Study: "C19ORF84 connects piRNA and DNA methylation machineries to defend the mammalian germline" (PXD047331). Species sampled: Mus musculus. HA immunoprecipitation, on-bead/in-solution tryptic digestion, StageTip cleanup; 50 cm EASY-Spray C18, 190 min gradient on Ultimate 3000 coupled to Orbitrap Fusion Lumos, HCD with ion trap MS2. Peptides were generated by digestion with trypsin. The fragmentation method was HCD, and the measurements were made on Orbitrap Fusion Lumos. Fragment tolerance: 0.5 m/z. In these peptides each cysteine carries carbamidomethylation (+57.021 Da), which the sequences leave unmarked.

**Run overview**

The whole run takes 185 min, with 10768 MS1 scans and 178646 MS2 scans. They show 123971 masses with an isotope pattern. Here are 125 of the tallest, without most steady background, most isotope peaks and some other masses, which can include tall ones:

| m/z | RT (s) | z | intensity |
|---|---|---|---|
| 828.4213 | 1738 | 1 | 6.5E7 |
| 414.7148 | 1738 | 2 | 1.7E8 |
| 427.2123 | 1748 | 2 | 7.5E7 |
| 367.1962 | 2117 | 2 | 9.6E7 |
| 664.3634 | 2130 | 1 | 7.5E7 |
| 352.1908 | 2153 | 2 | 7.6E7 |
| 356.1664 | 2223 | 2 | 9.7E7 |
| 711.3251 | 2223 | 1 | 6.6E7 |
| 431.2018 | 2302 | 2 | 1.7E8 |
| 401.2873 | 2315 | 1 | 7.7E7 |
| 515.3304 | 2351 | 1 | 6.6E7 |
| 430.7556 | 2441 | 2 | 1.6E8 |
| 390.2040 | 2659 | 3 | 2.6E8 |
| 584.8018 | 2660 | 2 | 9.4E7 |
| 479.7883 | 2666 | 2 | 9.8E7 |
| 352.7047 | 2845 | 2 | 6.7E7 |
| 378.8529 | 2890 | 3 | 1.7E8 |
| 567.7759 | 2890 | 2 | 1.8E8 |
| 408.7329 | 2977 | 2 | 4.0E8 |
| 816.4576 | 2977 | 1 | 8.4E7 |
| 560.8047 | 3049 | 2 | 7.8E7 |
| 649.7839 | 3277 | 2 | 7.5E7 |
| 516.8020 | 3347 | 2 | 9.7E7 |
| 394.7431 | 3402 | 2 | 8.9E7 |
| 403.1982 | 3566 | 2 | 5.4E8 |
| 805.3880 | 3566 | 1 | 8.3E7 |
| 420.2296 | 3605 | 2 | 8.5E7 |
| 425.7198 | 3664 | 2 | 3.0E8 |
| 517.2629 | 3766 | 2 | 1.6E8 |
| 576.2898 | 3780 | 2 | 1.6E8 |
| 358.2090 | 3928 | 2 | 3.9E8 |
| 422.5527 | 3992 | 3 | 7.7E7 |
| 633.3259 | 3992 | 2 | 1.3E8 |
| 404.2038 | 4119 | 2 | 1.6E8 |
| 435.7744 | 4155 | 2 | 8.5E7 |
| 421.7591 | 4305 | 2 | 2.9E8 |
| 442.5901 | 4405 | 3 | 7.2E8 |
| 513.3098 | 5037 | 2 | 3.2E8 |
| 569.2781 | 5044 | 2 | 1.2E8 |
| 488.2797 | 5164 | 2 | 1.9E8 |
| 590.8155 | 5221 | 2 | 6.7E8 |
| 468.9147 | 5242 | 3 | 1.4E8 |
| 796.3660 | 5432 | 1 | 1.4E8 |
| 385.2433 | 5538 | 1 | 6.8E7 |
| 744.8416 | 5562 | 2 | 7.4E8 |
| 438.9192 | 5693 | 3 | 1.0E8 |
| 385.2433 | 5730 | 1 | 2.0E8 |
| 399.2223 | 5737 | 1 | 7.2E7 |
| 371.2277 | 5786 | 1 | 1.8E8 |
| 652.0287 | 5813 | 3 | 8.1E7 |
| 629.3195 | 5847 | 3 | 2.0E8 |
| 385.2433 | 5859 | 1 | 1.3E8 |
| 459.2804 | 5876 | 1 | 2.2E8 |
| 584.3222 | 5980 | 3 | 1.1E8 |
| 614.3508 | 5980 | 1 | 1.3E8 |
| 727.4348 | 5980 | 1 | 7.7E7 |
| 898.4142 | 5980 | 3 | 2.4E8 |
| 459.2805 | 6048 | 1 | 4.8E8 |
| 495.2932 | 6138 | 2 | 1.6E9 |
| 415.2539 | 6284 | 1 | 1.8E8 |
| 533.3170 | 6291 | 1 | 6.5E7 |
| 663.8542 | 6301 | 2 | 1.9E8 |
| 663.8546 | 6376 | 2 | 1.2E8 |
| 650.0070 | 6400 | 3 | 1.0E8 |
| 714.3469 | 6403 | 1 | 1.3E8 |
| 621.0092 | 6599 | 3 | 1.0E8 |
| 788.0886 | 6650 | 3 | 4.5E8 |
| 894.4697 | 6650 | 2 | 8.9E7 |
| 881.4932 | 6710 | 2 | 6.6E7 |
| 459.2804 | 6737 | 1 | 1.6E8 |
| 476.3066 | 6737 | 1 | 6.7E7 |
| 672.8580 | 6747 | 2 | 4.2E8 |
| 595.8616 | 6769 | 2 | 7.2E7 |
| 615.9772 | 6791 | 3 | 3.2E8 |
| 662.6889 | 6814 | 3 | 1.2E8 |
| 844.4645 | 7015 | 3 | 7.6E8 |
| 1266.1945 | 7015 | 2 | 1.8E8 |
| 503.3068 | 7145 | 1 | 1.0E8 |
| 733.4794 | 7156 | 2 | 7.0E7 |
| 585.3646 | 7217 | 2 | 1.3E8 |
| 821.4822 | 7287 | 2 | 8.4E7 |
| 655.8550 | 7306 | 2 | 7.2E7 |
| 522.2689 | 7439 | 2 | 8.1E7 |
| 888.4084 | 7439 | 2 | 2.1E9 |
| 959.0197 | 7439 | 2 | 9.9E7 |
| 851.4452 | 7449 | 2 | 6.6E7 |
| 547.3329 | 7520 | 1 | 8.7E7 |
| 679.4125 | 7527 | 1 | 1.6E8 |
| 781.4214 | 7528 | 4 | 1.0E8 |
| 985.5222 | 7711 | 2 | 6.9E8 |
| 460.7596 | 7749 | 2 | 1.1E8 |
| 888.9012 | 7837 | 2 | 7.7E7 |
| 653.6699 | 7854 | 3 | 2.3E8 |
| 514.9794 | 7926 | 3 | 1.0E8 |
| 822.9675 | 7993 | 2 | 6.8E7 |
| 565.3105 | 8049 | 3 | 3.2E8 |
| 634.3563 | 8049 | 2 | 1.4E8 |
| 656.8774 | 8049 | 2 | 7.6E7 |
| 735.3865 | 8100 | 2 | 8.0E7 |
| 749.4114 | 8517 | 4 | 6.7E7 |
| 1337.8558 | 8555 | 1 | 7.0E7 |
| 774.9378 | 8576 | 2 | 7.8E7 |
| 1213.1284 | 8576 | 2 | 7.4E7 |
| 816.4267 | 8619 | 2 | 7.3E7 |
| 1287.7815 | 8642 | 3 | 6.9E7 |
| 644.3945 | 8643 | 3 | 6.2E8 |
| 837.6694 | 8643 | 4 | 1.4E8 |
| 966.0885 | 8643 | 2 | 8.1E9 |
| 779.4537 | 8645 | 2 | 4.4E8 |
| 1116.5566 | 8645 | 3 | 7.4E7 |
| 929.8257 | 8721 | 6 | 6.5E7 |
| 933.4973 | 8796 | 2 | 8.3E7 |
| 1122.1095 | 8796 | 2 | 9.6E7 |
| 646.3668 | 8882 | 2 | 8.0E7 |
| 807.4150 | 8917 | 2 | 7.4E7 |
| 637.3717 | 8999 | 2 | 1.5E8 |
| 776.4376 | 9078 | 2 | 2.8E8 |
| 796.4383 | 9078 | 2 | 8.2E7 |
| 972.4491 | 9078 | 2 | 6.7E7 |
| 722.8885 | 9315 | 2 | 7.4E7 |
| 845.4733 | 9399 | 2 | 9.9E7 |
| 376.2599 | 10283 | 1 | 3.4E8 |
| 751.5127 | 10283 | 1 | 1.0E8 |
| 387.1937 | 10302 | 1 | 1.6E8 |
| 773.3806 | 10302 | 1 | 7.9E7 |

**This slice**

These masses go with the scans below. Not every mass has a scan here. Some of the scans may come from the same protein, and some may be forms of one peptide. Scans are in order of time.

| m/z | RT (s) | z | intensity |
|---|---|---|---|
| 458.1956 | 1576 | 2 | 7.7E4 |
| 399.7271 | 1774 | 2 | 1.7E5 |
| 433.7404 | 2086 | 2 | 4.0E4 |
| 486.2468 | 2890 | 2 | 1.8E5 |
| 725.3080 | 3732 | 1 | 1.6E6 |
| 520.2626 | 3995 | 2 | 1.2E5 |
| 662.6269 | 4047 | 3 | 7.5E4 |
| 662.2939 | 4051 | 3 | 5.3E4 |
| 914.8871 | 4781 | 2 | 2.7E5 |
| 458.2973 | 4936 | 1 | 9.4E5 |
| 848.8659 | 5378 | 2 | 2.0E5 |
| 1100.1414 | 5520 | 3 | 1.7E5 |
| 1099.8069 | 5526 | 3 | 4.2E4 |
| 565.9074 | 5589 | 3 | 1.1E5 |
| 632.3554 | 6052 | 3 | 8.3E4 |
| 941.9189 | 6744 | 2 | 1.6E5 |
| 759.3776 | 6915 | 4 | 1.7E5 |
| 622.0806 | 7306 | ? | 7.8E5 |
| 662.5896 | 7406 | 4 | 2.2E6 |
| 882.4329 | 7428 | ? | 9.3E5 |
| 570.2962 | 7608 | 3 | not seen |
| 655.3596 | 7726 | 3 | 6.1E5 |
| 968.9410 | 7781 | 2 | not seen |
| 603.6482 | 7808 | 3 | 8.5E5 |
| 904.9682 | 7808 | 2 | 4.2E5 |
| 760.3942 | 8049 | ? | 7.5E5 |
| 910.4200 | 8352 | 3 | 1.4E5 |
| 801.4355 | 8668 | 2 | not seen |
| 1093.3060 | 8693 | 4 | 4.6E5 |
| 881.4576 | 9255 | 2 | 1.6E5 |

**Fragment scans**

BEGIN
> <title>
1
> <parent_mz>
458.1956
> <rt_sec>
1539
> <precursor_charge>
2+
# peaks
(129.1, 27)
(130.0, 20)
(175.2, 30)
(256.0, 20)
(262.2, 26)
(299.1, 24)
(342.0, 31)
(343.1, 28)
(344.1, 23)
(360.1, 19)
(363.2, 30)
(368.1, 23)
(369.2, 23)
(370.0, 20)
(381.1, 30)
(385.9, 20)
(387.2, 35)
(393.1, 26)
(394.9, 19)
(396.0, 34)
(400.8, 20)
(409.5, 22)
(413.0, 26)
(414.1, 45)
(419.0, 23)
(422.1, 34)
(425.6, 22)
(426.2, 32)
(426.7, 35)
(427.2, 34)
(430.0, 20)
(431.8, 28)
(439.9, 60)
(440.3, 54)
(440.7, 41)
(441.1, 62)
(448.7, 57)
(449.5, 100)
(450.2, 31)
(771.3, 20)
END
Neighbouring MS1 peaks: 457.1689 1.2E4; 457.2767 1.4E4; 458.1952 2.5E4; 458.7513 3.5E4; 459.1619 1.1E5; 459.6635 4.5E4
Fragment matches: 175.2 [y1]; 256.0 [y4^2]; 262.2 [y2]; 299.1 [y5^2]; 363.2 [y3]; 430.0 [y8^2]; 449.5 [prec-H2O^2]; 771.3 [y7]
Shortlist:
1. GSSSSM(+15.99)TSR, 99%
Source protein: Desmin (Des, P31001)

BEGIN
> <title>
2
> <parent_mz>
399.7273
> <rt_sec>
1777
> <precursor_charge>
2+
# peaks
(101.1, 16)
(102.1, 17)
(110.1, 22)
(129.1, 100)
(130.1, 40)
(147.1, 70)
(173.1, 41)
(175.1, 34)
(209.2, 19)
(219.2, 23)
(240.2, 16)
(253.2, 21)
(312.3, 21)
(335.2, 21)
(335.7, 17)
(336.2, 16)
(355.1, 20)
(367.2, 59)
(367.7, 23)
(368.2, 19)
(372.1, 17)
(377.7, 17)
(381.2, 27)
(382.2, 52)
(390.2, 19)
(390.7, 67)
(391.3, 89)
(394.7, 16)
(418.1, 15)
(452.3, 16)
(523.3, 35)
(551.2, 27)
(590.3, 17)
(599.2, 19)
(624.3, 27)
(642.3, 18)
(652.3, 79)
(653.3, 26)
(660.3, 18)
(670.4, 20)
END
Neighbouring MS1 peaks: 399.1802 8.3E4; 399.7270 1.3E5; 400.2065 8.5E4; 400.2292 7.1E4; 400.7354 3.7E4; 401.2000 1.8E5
Fragment matches: 129.1 [a1]; 147.1 [y1]; 390.7 [prec-H2O^2]; 452.3 [b4]; 523.3 [b5]; 624.3 [y6-H2O or a6]; 642.3 [y6]; 652.3 [b6]; 653.3 [b6 M+1]
Shortlist:
1. RPPTAEK, 95%
Source protein: Echinoderm microtubule-associated protein-like 4 (Eml4, Q3UMY5)

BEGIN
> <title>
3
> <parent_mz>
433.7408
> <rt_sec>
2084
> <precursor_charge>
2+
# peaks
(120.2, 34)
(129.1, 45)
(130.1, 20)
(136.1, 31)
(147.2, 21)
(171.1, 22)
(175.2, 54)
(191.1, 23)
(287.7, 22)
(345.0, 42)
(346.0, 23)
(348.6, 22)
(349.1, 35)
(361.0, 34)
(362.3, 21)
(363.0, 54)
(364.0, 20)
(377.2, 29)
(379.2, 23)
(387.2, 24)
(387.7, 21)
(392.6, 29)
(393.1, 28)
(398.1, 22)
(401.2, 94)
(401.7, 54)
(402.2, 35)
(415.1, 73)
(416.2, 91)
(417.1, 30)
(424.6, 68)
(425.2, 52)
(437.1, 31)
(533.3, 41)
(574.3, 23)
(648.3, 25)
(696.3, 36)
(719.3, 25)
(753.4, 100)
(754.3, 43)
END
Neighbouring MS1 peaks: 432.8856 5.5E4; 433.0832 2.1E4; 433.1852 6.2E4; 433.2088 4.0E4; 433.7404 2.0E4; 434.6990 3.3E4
Fragment matches: no ion series assigned
Shortlist: unassigned

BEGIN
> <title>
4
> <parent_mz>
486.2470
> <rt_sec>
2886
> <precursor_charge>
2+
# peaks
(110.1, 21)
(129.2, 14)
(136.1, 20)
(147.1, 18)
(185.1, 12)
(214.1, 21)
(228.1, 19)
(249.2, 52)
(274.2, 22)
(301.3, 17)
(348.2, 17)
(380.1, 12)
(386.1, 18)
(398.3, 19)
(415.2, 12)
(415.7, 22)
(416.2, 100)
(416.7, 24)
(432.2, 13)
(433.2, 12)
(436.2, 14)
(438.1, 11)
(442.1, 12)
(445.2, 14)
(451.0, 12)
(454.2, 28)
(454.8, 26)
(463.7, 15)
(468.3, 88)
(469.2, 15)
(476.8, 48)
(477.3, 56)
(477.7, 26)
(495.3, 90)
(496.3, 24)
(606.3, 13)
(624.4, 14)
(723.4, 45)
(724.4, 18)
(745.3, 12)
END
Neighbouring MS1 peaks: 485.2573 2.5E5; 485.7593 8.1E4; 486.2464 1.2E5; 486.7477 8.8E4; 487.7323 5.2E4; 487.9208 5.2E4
Fragment matches: 129.2 [y1-H2O]; 147.1 [y1]; 249.2 [b2]; 301.3 [y3]; 348.2 [b3]; 398.3 [y4]; 477.3 [prec-H2O^2]; 495.3 [y5]; 496.3 [y5 M+1]; 606.3 [y6-H2O]; 624.4 [y6]; 723.4 [y7]; 724.4 [y7 M+1]
Shortlist:
1. TM(+15.99)VEPPPGK, 99%
Source protein: Echinoderm microtubule-associated protein-like 4 (Eml4, Q3UMY5)

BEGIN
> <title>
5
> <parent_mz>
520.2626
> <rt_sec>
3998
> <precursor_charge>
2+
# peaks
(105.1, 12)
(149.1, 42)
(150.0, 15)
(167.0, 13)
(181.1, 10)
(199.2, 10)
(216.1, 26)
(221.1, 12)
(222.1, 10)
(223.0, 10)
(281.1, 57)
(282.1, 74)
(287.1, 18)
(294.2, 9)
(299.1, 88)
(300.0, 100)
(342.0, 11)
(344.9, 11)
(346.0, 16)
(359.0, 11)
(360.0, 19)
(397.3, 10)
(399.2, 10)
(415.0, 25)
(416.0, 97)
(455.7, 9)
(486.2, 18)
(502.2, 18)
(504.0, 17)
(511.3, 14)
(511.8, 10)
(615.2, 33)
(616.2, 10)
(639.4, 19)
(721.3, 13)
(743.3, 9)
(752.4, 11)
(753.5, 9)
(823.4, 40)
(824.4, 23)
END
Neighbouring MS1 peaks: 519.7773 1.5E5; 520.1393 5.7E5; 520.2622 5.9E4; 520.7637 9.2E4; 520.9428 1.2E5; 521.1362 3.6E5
Fragment matches: 181.1 [b2-H2O]; 199.2 [b2]; 294.2 [b3-H2O or y2-H2O]; 399.2 [y3]; 486.2 [y4]; 511.3 [prec-H2O^2]; 615.2 [y5]; 616.2 [y5 M+1]
Shortlist:
1. (-17.03)-QSLIESSHR, 98%
Source protein: ATP-dependent RNA helicase DDX25 (Ddx25, Q9QY15)

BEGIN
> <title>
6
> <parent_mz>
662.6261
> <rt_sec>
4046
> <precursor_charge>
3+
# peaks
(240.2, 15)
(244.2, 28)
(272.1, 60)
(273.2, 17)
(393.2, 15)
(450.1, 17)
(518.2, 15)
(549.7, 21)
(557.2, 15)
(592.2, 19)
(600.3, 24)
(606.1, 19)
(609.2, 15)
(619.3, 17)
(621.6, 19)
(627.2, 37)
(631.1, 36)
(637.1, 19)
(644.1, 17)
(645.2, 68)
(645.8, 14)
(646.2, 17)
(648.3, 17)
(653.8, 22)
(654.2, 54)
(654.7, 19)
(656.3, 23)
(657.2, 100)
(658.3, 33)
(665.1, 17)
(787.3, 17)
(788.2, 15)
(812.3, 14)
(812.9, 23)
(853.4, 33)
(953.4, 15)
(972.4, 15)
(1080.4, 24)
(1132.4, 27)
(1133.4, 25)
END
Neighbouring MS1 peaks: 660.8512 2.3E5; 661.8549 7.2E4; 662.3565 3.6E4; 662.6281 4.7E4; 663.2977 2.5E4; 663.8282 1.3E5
Fragment matches: 609.2 [y5-H2O]; 627.2 [y5]; 657.2 [b6]; 658.3 [b6 M+1]; 665.1 [y11^2]; 787.3 [y6]; 853.4 [b8]; 972.4 [y8]; 1132.4 [y9]
Shortlist:
1. RNAEGEPVCNACGLYM(+15.99)K with an M+1 precursor, 55%
Source protein: Transcription factor GATA-4 (Gata4, Q08369) (or a close relative), if the peptide is right

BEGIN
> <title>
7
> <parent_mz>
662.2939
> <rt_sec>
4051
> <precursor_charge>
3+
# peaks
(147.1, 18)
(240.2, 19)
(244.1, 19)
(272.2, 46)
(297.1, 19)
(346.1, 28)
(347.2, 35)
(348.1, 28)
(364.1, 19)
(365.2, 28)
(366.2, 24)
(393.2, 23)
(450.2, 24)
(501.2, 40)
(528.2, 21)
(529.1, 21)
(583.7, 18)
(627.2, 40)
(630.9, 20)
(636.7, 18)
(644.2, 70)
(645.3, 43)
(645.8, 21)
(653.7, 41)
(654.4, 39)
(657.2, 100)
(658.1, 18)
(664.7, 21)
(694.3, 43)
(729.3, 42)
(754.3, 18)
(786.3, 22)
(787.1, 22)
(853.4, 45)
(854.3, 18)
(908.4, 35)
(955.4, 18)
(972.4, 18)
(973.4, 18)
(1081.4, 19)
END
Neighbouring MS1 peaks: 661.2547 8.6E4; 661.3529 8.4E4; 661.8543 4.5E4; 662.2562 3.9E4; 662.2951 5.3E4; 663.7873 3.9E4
Fragment matches: 147.1 [y1]; 528.2 [b5]; 627.2 [y5]; 657.2 [b6]; 658.1 [b6 M+1]; 664.7 [y11^2]; 729.3 [y12^2]; 754.3 [b7]; 853.4 [b8]; 854.3 [b8 M+1]; 972.4 [y8]
Shortlist:
1. RNAEGEPVCNACGLYM(+15.99)K, 99%
Source protein: Transcription factor GATA-4 (Gata4, Q08369) (or a close relative)

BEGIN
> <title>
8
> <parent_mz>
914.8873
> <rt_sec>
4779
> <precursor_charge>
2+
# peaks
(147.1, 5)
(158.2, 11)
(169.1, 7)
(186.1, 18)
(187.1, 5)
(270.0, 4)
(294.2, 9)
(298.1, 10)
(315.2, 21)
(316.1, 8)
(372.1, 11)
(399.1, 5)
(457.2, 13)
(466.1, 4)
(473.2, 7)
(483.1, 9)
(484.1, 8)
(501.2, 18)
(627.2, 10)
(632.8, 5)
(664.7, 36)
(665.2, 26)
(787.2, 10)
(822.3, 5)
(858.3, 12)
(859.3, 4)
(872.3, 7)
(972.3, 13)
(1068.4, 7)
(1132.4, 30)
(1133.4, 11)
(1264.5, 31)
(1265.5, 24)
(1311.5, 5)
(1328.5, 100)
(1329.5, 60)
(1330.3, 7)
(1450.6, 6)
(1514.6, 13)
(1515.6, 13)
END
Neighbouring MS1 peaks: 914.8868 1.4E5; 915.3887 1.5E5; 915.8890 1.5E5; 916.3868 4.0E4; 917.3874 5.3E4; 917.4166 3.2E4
Relative to scan 7, the neutral mass is about 156.10 Da lighter. Recurring here: scan 7's y1, y5, y8 and y11^2. Moved by the same mass: that scan's b5 to 372.1 (b4 here), b6 to 501.2 (b5 here).
Fragment matches: 147.1 [y1]; 158.2 [a2]; 169.1 [b2-NH3]; 186.1 [b2]; 294.2 [y2]; 298.1 [b3-NH3]; 315.2 [b3]; 372.1 [b4]; 457.2 [y3]; 473.2 [a5]; 483.1 [b5-H2O]; 501.2 [b5]; 627.2 [y5]; 664.7 [y11^2]; 787.2 [y6]; 822.3 [y14^2]; 858.3 [y7]; 859.3 [y7 M+1]; 972.3 [y8]; 1132.4 [y9]; 1133.4 [y9 M+1]; 1311.5 [y11-NH3]; 1328.5 [y11]; 1329.5 [y11 M+1]; 1514.6 [y13]; 1515.6 [y13 M+1]
Shortlist:
1. NAEGEPVCNACGLYM(+15.99)K, 99%
Source protein: Transcription factor GATA-4 (Gata4, Q08369) (or a close relative)

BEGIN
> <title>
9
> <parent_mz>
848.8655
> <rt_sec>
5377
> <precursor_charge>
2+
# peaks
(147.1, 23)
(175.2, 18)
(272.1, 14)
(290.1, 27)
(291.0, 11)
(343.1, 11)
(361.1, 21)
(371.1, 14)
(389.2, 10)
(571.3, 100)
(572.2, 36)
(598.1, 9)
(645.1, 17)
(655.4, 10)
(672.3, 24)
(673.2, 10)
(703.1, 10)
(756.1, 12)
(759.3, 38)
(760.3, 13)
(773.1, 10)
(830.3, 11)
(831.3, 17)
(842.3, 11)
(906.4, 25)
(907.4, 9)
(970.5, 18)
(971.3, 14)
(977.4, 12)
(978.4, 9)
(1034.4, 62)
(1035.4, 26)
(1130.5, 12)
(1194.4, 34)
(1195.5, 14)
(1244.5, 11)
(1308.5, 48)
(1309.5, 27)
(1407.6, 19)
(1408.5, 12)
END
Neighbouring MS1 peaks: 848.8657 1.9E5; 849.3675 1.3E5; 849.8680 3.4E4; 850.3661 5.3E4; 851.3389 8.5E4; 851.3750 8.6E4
Fragment matches: 175.2 [y1]; 272.1 [b2-H2O]; 290.1 [b2]; 343.1 [y2-H2O]; 361.1 [y2 or a3]; 371.1 [b3-H2O]; 389.2 [b3]; 571.3 [y4]; 572.2 [y4 M+1]; 645.1 [b5-H2O]; 672.3 [y5]; 673.2 [y5 M+1]; 703.1 [b6-NH3]; 759.3 [y6]; 760.3 [y6 M+1]; 906.4 [y7]; 907.4 [y7 M+1]; 977.4 [y8]; 1034.4 [y9]; 1035.4 [y9 M+1]; 1194.4 [y10]; 1195.5 [y10 M+1]; 1308.5 [y11]; 1309.5 [y11 M+1]; 1407.6 [y12]; 1408.5 [y12 M+1]
Shortlist:
1. ECVNCGAM(+15.99)STPLWR, 99%
Source protein: Transcription factor GATA-4 (Gata4, Q08369)

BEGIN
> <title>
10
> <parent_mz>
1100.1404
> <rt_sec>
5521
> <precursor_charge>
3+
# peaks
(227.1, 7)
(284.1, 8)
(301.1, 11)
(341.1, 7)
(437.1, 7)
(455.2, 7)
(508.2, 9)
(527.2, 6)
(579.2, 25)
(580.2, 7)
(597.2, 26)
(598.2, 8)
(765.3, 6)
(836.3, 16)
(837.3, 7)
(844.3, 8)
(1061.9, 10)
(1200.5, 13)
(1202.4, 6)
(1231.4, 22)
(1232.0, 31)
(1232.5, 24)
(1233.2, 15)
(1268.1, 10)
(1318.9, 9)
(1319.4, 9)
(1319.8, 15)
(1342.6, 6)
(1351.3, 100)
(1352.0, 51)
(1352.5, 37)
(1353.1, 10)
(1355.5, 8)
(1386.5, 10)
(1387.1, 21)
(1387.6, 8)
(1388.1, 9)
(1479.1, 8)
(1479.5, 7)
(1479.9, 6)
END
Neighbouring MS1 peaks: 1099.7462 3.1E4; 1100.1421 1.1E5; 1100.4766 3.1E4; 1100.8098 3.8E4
Fragment matches: 284.1 [y3-NH3]; 301.1 [y3]; 341.1 [b4]; 437.1 [b6-H2O]; 455.2 [b6]; 508.2 [b7-H2O]; 579.2 [b8-H2O]; 580.2 [b8-H2O M+1]; 597.2 [b8]; 598.2 [b8 M+1]; 765.3 [b10]; 836.3 [b11]; 837.3 [b11 M+1]; 844.3 [y8]; 1061.9 [y33^3]; 1232.0 [y24^2]; 1351.3 [y27^2]; 1386.5 [y28^2]; 1479.1 [y31^2]
Shortlist:
1. GGPEGGAAPAAPCAAGSGPADTEM(+15.99)EEVFDHGSPGK with an M+1 precursor, 55%
Source protein: SWI/SNF-related matrix-associated actin-dependent regulator of chromatin subfamily A member 5 (Smarca5, Q91ZW3), if the peptide is right

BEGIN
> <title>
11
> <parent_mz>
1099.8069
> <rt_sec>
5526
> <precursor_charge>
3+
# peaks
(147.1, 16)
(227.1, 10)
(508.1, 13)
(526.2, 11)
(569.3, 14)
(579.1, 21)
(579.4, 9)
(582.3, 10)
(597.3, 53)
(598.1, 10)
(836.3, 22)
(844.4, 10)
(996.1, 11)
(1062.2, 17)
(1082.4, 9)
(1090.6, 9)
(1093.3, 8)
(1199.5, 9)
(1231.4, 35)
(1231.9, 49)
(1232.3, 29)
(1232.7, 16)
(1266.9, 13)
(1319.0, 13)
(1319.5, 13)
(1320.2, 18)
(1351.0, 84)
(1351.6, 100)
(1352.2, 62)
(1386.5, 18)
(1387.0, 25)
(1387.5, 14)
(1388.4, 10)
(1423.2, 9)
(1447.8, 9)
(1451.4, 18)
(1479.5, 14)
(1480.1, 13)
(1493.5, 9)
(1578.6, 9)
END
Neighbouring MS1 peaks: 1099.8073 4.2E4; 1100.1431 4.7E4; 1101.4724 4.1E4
Fragment matches: 147.1 [y1]; 508.1 [b7-H2O]; 526.2 [b7]; 569.3 [a8]; 579.1 [b8-H2O]; 582.3 [y6]; 597.3 [b8]; 598.1 [b8 M+1]; 836.3 [b11]; 844.4 [y8]; 1062.2 [y33^3]; 1093.3 [b13]; 1231.9 [y24^2]; 1266.9 [y25^2]; 1351.6 [y27^2]; 1387.0 [y28^2]; 1479.5 [y31^2]; 1578.6 [y14]
Shortlist:
1. GGPEGGAAPAAPCAAGSGPADTEM(+15.99)EEVFDHGSPGK, 90%
Source protein: SWI/SNF-related matrix-associated actin-dependent regulator of chromatin subfamily A member 5 (Smarca5, Q91ZW3)

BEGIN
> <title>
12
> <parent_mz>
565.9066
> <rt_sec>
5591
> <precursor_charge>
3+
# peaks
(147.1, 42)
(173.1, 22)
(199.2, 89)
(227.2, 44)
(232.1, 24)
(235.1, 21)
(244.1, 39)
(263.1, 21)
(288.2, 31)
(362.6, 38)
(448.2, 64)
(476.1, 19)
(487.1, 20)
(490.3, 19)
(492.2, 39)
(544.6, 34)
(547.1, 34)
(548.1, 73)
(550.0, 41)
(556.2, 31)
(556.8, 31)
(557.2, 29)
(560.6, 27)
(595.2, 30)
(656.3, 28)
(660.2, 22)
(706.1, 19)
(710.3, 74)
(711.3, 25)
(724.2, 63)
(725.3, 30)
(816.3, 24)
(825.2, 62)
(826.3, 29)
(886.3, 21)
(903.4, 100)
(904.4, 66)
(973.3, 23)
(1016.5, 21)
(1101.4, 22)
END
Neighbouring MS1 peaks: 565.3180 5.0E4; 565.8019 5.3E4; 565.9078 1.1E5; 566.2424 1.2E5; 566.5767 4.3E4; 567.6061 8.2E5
Fragment matches: 232.1 [y2]; 235.1 [b2]; 362.6 [b6^2]; 448.2 [y4]; 487.1 [y8^2]; 595.2 [y5]; 710.3 [y6]; 711.3 [y6 M+1]; 724.2 [b6]; 725.3 [b6 M+1]; 825.2 [y7]; 826.3 [y7 M+1]; 1101.4 [b9]
Shortlist:
1. HPNLDM(+15.99)FDDFSEGR, 99%
Source protein: Transcription factor GATA-4 (Gata4, Q08369)

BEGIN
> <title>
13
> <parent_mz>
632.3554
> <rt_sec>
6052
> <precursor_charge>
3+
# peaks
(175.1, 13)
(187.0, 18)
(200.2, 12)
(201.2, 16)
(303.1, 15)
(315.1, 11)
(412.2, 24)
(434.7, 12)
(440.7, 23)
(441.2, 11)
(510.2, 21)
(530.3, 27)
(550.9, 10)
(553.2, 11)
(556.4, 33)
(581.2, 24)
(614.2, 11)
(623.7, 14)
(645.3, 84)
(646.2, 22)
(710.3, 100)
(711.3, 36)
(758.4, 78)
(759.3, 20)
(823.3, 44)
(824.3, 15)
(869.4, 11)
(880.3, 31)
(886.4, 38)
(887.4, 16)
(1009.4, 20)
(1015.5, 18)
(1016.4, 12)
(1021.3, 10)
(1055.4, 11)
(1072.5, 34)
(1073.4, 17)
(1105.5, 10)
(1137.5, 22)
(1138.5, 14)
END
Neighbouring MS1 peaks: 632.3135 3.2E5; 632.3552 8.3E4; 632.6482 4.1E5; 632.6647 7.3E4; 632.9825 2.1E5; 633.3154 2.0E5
Fragment matches: 175.1 [y3^2]; 187.0 [b3^2]; 440.7 [b8^2]; 553.2 [b11^2]; 581.2 [b5-H2O]; 710.3 [b14^2]; 869.4 [y8-H2O]; 880.3 [b8]; 1015.5 [y10]; 1016.4 [y10 M+1]; 1105.5 [b11]
Shortlist:
1. EKDLLPSPAGPILSKDSK, 90%
Source protein: AF4/FMR2 family member 4 (Aff4, Q9ESC8)

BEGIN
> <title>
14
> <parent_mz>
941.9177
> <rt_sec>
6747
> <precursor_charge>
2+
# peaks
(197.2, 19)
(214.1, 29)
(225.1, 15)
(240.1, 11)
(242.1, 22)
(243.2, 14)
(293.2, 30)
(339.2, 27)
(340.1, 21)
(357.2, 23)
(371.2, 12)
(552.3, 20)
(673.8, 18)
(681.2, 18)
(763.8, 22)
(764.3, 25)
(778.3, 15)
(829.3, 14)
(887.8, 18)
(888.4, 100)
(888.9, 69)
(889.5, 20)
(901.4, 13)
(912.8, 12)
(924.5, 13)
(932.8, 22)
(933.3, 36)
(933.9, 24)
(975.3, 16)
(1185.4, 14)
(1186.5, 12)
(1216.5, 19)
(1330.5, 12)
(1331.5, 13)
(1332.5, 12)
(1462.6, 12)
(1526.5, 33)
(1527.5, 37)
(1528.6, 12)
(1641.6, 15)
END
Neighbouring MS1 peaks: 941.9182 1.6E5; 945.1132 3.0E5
Fragment matches: 214.1 [a2]; 225.1 [b2-NH3]; 242.1 [b2]; 293.2 [y2-H2O]; 339.2 [b3-H2O]; 357.2 [b3]; 552.3 [y4]; 681.2 [b6-NH3 or y5]; 764.3 [y12^2]; 933.3 [prec-H2O^2]; 1185.4 [y9 or b10-NH3]; 1331.5 [b11]; 1332.5 [b11 M+1]; 1526.5 [y12]; 1527.5 [y12 M+1]; 1641.6 [y13]
Shortlist:
1. QLDPEDM(+15.99)DEIEKIEY, 90%
Source protein: ATP-dependent RNA helicase DDX25 (Ddx25, Q9QY15)

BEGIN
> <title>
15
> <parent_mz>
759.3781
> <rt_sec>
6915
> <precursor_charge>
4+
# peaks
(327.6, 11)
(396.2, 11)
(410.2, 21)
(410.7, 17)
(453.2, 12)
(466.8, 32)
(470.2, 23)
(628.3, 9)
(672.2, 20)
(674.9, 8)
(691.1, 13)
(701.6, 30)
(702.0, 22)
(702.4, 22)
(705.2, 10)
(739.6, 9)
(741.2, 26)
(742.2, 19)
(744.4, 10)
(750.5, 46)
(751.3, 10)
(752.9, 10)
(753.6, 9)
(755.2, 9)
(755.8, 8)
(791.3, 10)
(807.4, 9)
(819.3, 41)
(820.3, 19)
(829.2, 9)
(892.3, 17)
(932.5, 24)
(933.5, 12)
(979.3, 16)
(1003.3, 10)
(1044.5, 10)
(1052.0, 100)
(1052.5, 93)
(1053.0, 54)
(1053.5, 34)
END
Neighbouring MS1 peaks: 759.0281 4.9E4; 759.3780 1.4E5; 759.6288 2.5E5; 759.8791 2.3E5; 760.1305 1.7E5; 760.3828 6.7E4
Fragment matches: 396.2 [a4]; 410.2 [b7^2]; 453.2 [y4-NH3]; 466.8 [b8^2]; 470.2 [y4]; 672.2 [b6]; 739.6 [y19^3]; 819.3 [b7]; 820.3 [b7 M+1]; 932.5 [b8]; 933.5 [b8 M+1]; 1003.3 [y17^2]; 1052.0 [y18^2]
Shortlist:
1. GRPITM(+15.99)FIPSDVDNYDDIRTELPPEK, 60%
Source protein: Echinoderm microtubule-associated protein-like 4 (Eml4, Q3UMY5), if the peptide is right

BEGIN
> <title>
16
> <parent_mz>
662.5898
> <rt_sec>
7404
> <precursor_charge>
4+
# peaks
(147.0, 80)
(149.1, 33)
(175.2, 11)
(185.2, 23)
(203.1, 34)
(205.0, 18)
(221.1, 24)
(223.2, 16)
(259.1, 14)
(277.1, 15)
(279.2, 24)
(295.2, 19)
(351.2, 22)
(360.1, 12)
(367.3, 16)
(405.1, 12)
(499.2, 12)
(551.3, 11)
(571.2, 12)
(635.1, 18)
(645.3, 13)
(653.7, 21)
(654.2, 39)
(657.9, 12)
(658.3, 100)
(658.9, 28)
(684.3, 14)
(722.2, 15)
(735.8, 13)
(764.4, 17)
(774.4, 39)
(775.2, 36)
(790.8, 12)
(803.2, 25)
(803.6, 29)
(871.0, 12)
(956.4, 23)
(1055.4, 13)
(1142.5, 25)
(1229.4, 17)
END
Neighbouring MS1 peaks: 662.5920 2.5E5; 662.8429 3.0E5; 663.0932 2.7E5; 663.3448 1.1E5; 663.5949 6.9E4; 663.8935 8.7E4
Fragment matches: 147.0 [y1]; 571.2 [b6]; 658.3 [prec-H2O^4]; 684.3 [y11^2]; 764.4 [y20^3]; 1055.4 [b11 or b20-H2O^2]
Shortlist:
1. SAVVDVGLNISQPQSFLDKENVCK, 45%
Source protein: Cancer-associated gene 1 protein homolog (Cage1, Q5IR70), if the peptide is right

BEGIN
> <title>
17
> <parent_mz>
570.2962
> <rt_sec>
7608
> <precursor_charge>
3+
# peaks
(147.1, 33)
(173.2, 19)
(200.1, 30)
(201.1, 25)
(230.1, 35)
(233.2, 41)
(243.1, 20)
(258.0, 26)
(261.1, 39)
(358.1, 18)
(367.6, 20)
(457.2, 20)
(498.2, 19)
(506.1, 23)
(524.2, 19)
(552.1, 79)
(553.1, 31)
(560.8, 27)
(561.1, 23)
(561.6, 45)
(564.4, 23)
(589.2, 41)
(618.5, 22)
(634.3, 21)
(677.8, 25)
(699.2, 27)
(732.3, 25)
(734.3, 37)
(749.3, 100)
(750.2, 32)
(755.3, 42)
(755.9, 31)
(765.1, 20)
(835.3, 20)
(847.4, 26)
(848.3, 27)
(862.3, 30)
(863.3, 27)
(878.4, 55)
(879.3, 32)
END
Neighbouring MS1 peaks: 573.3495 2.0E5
Fragment matches: 147.1 [y1]; 243.1 [b2]; 261.1 [y2]; 367.6 [b6^2]; 552.1 [y9^2]; 560.8 [b9^2]; 564.4 [prec-H2O^3]; 589.2 [y5]; 732.3 [y6-NH3]; 734.3 [b6]; 749.3 [y6]; 750.2 [y6 M+1]; 847.4 [b7]; 862.3 [y7]
Shortlist:
1. NQSYLQLLCSLQNK, 99%
Source protein: Outer kinetochore KNL1 complex subunit ZWINT (Zwint, Q9CQU5)

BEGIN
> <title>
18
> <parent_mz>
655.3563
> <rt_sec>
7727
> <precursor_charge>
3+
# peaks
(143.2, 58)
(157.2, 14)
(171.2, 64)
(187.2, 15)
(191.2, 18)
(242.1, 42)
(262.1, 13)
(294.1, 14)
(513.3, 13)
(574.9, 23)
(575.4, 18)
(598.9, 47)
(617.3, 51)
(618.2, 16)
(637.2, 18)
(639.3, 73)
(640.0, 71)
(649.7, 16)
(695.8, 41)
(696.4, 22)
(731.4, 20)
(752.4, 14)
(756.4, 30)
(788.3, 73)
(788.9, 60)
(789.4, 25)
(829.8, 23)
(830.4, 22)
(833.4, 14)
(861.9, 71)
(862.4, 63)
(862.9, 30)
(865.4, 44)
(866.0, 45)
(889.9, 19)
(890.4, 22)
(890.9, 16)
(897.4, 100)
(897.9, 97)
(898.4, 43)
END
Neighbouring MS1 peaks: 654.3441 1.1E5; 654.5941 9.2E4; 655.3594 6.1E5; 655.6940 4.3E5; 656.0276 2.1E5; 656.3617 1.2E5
Fragment matches: 143.2 [a2]; 171.2 [b2]; 242.1 [b3]; 294.1 [y2]; 598.9 [y15^3]; 617.3 [y5]; 618.2 [y5 M+1]; 731.4 [y12^2]; 788.3 [y13^2]; 861.9 [y14^2]; 897.4 [y15^2]
Shortlist:
1. GLAFNM(+15.99)IEVDKLPLLM(+15.99)K, 90%
Source protein: ATP-dependent RNA helicase DDX25 (Ddx25, Q9QY15)

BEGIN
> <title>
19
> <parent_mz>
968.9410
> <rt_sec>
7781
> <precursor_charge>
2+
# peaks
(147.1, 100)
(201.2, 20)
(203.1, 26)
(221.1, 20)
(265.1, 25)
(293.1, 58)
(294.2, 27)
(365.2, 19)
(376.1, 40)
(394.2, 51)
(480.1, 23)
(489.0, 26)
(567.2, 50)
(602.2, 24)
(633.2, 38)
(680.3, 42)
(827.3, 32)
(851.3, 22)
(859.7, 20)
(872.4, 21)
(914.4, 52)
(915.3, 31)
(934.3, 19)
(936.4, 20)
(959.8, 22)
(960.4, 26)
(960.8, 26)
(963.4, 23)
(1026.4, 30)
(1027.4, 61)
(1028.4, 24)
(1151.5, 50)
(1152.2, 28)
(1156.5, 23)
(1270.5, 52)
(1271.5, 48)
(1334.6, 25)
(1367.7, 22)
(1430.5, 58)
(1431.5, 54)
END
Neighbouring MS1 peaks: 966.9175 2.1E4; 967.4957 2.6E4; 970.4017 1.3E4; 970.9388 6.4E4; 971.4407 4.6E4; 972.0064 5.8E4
Fragment matches: 147.1 [y1]; 265.1 [a2]; 293.1 [b2]; 365.2 [y3]; 376.1 [b3-H2O]; 394.2 [b3]; 480.1 [y4]; 489.0 [b4-H2O]; 567.2 [y5]; 680.3 [y6]; 827.3 [y7]; 914.4 [y8]; 915.3 [y8 M+1]; 959.8 [prec-H2O^2]; 960.8 [prec-NH3^2]; 1027.4 [y9]; 1028.4 [y9 M+1]; 1156.5 [y10]; 1270.5 [y11]; 1271.5 [y11 M+1]; 1430.5 [y12]; 1431.5 [y12 M+1]
Shortlist:
1. YETLCNELSFLSDAM(+15.99)K, 99%
Source protein: AMP deaminase 3 (Ampd3, O08739)

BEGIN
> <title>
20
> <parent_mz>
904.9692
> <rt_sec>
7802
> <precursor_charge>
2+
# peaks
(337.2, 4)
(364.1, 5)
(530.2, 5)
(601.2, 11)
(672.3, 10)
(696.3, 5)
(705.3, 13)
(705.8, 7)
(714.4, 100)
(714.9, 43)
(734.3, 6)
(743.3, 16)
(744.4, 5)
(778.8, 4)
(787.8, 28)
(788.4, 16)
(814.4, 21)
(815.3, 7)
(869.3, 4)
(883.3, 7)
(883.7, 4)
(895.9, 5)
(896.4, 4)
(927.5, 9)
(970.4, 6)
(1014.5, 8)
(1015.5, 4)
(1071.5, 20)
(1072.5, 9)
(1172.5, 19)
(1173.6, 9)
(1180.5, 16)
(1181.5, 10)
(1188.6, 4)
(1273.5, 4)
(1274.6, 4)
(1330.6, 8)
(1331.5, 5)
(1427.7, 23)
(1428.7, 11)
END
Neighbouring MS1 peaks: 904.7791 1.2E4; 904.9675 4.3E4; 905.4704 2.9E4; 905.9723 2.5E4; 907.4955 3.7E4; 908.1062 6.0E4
Fragment matches: 364.1 [b3-H2O]; 530.2 [y6]; 601.2 [y7]; 672.3 [y8]; 705.3 [y17-H2O^2]; 714.4 [y17^2]; 743.3 [y9]; 744.4 [y9 M+1]; 778.8 [y18-H2O^2]; 787.8 [y18^2]; 814.4 [y10]; 815.3 [y10 M+1]; 895.9 [prec-H2O^2]; 927.5 [y11]; 1014.5 [y12]; 1015.5 [y12 M+1]; 1071.5 [y13]; 1072.5 [y13 M+1]; 1172.5 [y14]; 1173.6 [y14 M+1]; 1180.5 [a13]; 1273.5 [y15]; 1330.6 [y16]; 1331.5 [y16 M+1]; 1427.7 [y17]; 1428.7 [y17 M+1]
Shortlist:
1. FSFPGTTGSLAAAAAAAAAR, 99%
Source protein: Transcription factor GATA-4 (Gata4, Q08369)

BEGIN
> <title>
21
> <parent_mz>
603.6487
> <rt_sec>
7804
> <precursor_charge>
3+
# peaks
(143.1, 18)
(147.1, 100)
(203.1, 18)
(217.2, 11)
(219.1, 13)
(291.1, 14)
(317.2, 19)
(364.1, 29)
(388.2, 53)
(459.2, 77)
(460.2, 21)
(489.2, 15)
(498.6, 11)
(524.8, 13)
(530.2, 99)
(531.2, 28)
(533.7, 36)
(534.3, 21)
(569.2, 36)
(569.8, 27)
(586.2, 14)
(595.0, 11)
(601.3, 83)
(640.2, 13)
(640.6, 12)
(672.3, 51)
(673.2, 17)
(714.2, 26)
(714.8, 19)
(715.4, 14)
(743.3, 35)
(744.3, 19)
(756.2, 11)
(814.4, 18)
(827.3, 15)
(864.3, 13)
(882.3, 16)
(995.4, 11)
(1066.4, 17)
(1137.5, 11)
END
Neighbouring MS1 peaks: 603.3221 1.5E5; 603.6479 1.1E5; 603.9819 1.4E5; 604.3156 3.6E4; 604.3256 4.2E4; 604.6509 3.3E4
Same neutral mass as scan 20, at another charge and at about the same time. Recurring here: scan 20's y6, y7, y8, y9, y10 and y17^2.
Fragment matches: 317.2 [y3]; 364.1 [b3-H2O]; 388.2 [y4]; 459.2 [y5]; 460.2 [y5 M+1]; 489.2 [b10-H2O^2]; 498.6 [b10^2 or y12-H2O^2]; 524.8 [b11-H2O^2]; 530.2 [y6]; 531.2 [y6 M+1]; 533.7 [b11^2]; 569.2 [b12^2]; 601.3 [y7]; 640.2 [b14^2]; 672.3 [y8]; 673.2 [y8 M+1]; 714.2 [y17^2]; 743.3 [y9]; 744.3 [y9 M+1]; 814.4 [y10]; 864.3 [b9-H2O]; 882.3 [b9]; 995.4 [b10]; 1066.4 [b11]; 1137.5 [b12]
Shortlist:
1. FSFPGTTGSLAAAAAAAAAR, 99%
Source protein: Transcription factor GATA-4 (Gata4, Q08369)

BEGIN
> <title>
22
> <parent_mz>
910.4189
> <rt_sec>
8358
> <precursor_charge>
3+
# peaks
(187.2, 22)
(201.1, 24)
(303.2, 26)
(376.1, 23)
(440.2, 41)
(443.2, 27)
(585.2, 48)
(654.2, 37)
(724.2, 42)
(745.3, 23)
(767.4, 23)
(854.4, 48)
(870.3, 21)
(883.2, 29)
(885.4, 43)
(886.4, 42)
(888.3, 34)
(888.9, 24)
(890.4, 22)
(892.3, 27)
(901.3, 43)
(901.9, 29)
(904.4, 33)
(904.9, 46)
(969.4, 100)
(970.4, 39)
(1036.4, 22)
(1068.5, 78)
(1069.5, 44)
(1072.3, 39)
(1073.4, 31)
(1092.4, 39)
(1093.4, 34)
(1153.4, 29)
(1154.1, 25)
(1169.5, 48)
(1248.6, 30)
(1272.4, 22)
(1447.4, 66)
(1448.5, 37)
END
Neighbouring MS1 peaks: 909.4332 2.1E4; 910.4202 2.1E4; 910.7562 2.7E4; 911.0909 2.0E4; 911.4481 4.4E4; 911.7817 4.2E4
Fragment matches: 303.2 [y3]; 440.2 [y4]; 585.2 [b10^2 or y11^2]; 654.2 [y6]; 724.2 [b12^2 or y19^3]; 767.4 [y7]; 854.4 [y8]; 904.4 [prec-H2O^3]; 969.4 [y9]; 970.4 [y9 M+1]; 1068.5 [y10]; 1069.5 [y10 M+1]; 1072.3 [b9]; 1073.4 [b9 M+1]; 1169.5 [b10 or y11]; 1447.4 [b12]; 1448.5 [b12 M+1]
Shortlist:
1. (-17.03)-QVFDSLHM(+15.99)DPYDLTVDSLDVHAGR, 90%
Source protein: AMP deaminase 3 (Ampd3, O08739)

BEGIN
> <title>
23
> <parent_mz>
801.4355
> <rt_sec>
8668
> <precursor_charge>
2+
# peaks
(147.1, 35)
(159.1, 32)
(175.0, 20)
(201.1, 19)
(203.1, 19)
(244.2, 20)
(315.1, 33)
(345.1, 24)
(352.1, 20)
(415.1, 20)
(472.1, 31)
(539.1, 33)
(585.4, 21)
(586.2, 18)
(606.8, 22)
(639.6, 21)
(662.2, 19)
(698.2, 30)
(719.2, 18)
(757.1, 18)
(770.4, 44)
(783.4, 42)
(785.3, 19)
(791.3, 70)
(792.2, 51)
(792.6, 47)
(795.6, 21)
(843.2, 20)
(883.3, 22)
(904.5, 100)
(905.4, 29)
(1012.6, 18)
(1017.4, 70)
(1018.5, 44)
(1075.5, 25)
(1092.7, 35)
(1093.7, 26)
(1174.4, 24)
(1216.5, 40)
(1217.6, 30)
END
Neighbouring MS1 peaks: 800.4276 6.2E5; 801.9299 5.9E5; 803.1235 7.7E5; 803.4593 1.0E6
Fragment matches: 159.1 [immonium W]; 175.0 [y1]; 315.1 [b3]; 415.1 [a5]; 719.2 [b7]; 770.4 [y7]; 792.6 [prec-H2O^2]; 1012.6 [y9]; 1216.5 [y11]
Shortlist:
1. AGWAGFELSALNPLR, 90%
Source protein: Polyprenal reductase (Srd5a3, Q9WUP4)

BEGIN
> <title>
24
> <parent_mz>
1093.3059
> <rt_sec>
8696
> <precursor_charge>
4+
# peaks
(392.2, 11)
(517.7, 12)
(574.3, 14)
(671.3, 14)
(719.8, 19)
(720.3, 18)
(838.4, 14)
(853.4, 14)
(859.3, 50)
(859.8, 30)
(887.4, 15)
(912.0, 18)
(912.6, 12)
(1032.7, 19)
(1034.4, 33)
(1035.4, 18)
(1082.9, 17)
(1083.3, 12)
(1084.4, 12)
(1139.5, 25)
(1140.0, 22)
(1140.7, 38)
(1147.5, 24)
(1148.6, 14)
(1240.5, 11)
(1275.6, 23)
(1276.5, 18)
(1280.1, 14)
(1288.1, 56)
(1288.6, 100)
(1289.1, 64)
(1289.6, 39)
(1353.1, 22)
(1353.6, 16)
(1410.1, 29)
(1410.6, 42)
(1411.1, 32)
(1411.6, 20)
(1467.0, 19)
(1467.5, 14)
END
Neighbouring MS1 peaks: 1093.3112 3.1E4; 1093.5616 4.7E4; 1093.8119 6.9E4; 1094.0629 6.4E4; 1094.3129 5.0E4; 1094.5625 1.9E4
Fragment matches: 574.3 [b9^2]; 671.3 [y6]; 859.3 [y23^3]; 887.4 [b7]; 1034.4 [b8]; 1035.4 [b8 M+1]; 1082.9 [y19^2]; 1139.5 [y20^2]; 1147.5 [b9]; 1148.6 [b9 M+1]; 1240.5 [y11]; 1275.6 [b10]; 1276.5 [b10 M+1]; 1288.6 [y23^2]; 1353.1 [y24^2]; 1410.6 [y25^2]; 1467.0 [y26^2]
Shortlist:
1. LLQQM(+15.99)EQFIQYLDEPTVNTQIFPHVTHGFLDTNPAIR, 90%
Source protein: N-terminal kinase-like protein (Scyl1, Q9EQC5)

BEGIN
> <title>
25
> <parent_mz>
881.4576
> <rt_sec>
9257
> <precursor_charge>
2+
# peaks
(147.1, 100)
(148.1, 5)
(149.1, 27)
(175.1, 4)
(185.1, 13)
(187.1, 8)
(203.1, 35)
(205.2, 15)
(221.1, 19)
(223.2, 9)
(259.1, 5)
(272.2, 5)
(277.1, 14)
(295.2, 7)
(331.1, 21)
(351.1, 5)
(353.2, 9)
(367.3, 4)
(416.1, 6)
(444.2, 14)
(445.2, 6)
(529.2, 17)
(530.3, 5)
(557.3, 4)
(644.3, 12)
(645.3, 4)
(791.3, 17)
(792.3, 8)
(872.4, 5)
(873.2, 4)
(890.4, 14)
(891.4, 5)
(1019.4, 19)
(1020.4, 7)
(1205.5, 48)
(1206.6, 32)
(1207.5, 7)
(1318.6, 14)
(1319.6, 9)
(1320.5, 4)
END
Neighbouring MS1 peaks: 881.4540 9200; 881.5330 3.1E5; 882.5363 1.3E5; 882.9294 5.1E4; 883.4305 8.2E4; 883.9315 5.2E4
Fragment matches: 175.1 [y1]; 272.2 [y2]; 331.1 [b3]; 367.3 [y3-H2O]; 416.1 [a4]; 444.2 [b4]; 445.2 [b4 M+1]; 529.2 [y5]; 530.3 [y5 M+1]; 557.3 [b5]; 644.3 [y6]; 645.3 [y6 M+1]; 791.3 [y7]; 792.3 [y7 M+1]; 890.4 [y8]; 891.4 [y8 M+1]; 1019.4 [y9]; 1020.4 [y9 M+1]; 1205.5 [y10]; 1206.6 [y10 M+1]; 1318.6 [y11]; 1319.6 [y11 M+1]
Shortlist:
1. LGCLIWEVFN(+0.98)GSLPR, 95%
Source protein: N-terminal kinase-like protein (Scyl1, Q9EQC5)

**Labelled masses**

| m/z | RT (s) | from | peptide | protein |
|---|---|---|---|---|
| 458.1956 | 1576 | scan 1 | GSSSSM(+15.99)TSR | Des |
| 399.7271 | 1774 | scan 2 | RPPTAEK | Eml4 |
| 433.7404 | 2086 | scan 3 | unlabelled | - |
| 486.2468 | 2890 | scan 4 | TM(+15.99)VEPPPGK | Eml4 |
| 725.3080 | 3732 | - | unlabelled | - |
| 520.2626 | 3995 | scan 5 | (-17.03)-QSLIESSHR | Ddx25 |
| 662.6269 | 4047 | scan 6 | RNAEGEPVCNACGLYM(+15.99)K with an M+1 precursor (uncertain) | Gata4 (or a close relative), if the peptide is right |
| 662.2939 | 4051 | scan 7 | RNAEGEPVCNACGLYM(+15.99)K | Gata4 (or a close relative) |
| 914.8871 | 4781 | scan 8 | NAEGEPVCNACGLYM(+15.99)K | Gata4 (or a close relative) |
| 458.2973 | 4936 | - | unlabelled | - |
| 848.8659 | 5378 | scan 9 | ECVNCGAM(+15.99)STPLWR | Gata4 |
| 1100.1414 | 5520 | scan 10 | GGPEGGAAPAAPCAAGSGPADTEM(+15.99)EEVFDHGSPGK with an M+1 precursor (uncertain) | Smarca5, if the peptide is right |
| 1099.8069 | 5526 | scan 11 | GGPEGGAAPAAPCAAGSGPADTEM(+15.99)EEVFDHGSPGK | Smarca5 |
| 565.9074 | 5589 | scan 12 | HPNLDM(+15.99)FDDFSEGR | Gata4 |
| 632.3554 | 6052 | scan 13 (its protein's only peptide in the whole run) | EKDLLPSPAGPILSKDSK | Aff4 (rests on one peptide) |
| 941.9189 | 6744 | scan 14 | QLDPEDM(+15.99)DEIEKIEY | Ddx25 |
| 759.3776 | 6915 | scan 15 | GRPITM(+15.99)FIPSDVDNYDDIRTELPPEK (uncertain) | Eml4, if the peptide is right |
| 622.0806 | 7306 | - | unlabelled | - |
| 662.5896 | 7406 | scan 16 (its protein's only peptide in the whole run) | SAVVDVGLNISQPQSFLDKENVCK (only a guess) | Cage1, if the peptide is right (rests on one peptide) |
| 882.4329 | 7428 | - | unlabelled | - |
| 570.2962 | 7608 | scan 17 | NQSYLQLLCSLQNK | Zwint |
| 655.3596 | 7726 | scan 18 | GLAFNM(+15.99)IEVDKLPLLM(+15.99)K | Ddx25 |
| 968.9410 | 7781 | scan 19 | YETLCNELSFLSDAM(+15.99)K | Ampd3 |
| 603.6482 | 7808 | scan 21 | FSFPGTTGSLAAAAAAAAAR | Gata4 |
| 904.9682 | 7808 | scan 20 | FSFPGTTGSLAAAAAAAAAR | Gata4 |
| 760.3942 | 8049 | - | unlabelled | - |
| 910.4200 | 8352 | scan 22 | (-17.03)-QVFDSLHM(+15.99)DPYDLTVDSLDVHAGR | Ampd3 |
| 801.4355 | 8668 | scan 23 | AGWAGFELSALNPLR | Srd5a3 |
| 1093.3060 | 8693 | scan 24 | LLQQM(+15.99)EQFIQYLDEPTVNTQIFPHVTHGFLDTNPAIR | Scyl1 |
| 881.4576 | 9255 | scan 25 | LGCLIWEVFN(+0.98)GSLPR | Scyl1 |

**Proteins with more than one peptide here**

- Scans 2 and 4: 2 peptides of Echinoderm microtubule-associated protein-like 4 (Eml4, Q3UMY5). These scans cover residues 174-180 and 496-504 of its 988 residues. Scan 15 may belong here too.
- Scans 5, 14 and 18: 3 peptides of ATP-dependent RNA helicase DDX25 (Ddx25, Q9QY15). These scans cover residues 74-82, 443-459 and 470-484 of its 484 residues.
- Scans 7, 8, 9, 12, 20 and 21: 5 peptides of Transcription factor GATA-4 (Gata4, Q08369). These scans cover residues 108-127, 201-228 and 283-299 of its 441 residues. 2 of the peptides could also come from a close relative. Scan 6 may belong here too.
- Scans 19 and 22: 2 peptides of AMP deaminase 3 (Ampd3, O08739). These scans cover residues 356-379 and 742-757 of its 766 residues.
- Scans 24 and 25: 2 peptides of N-terminal kinase-like protein (Scyl1, Q9EQC5). These scans cover residues 208-222 and 369-405 of its 806 residues.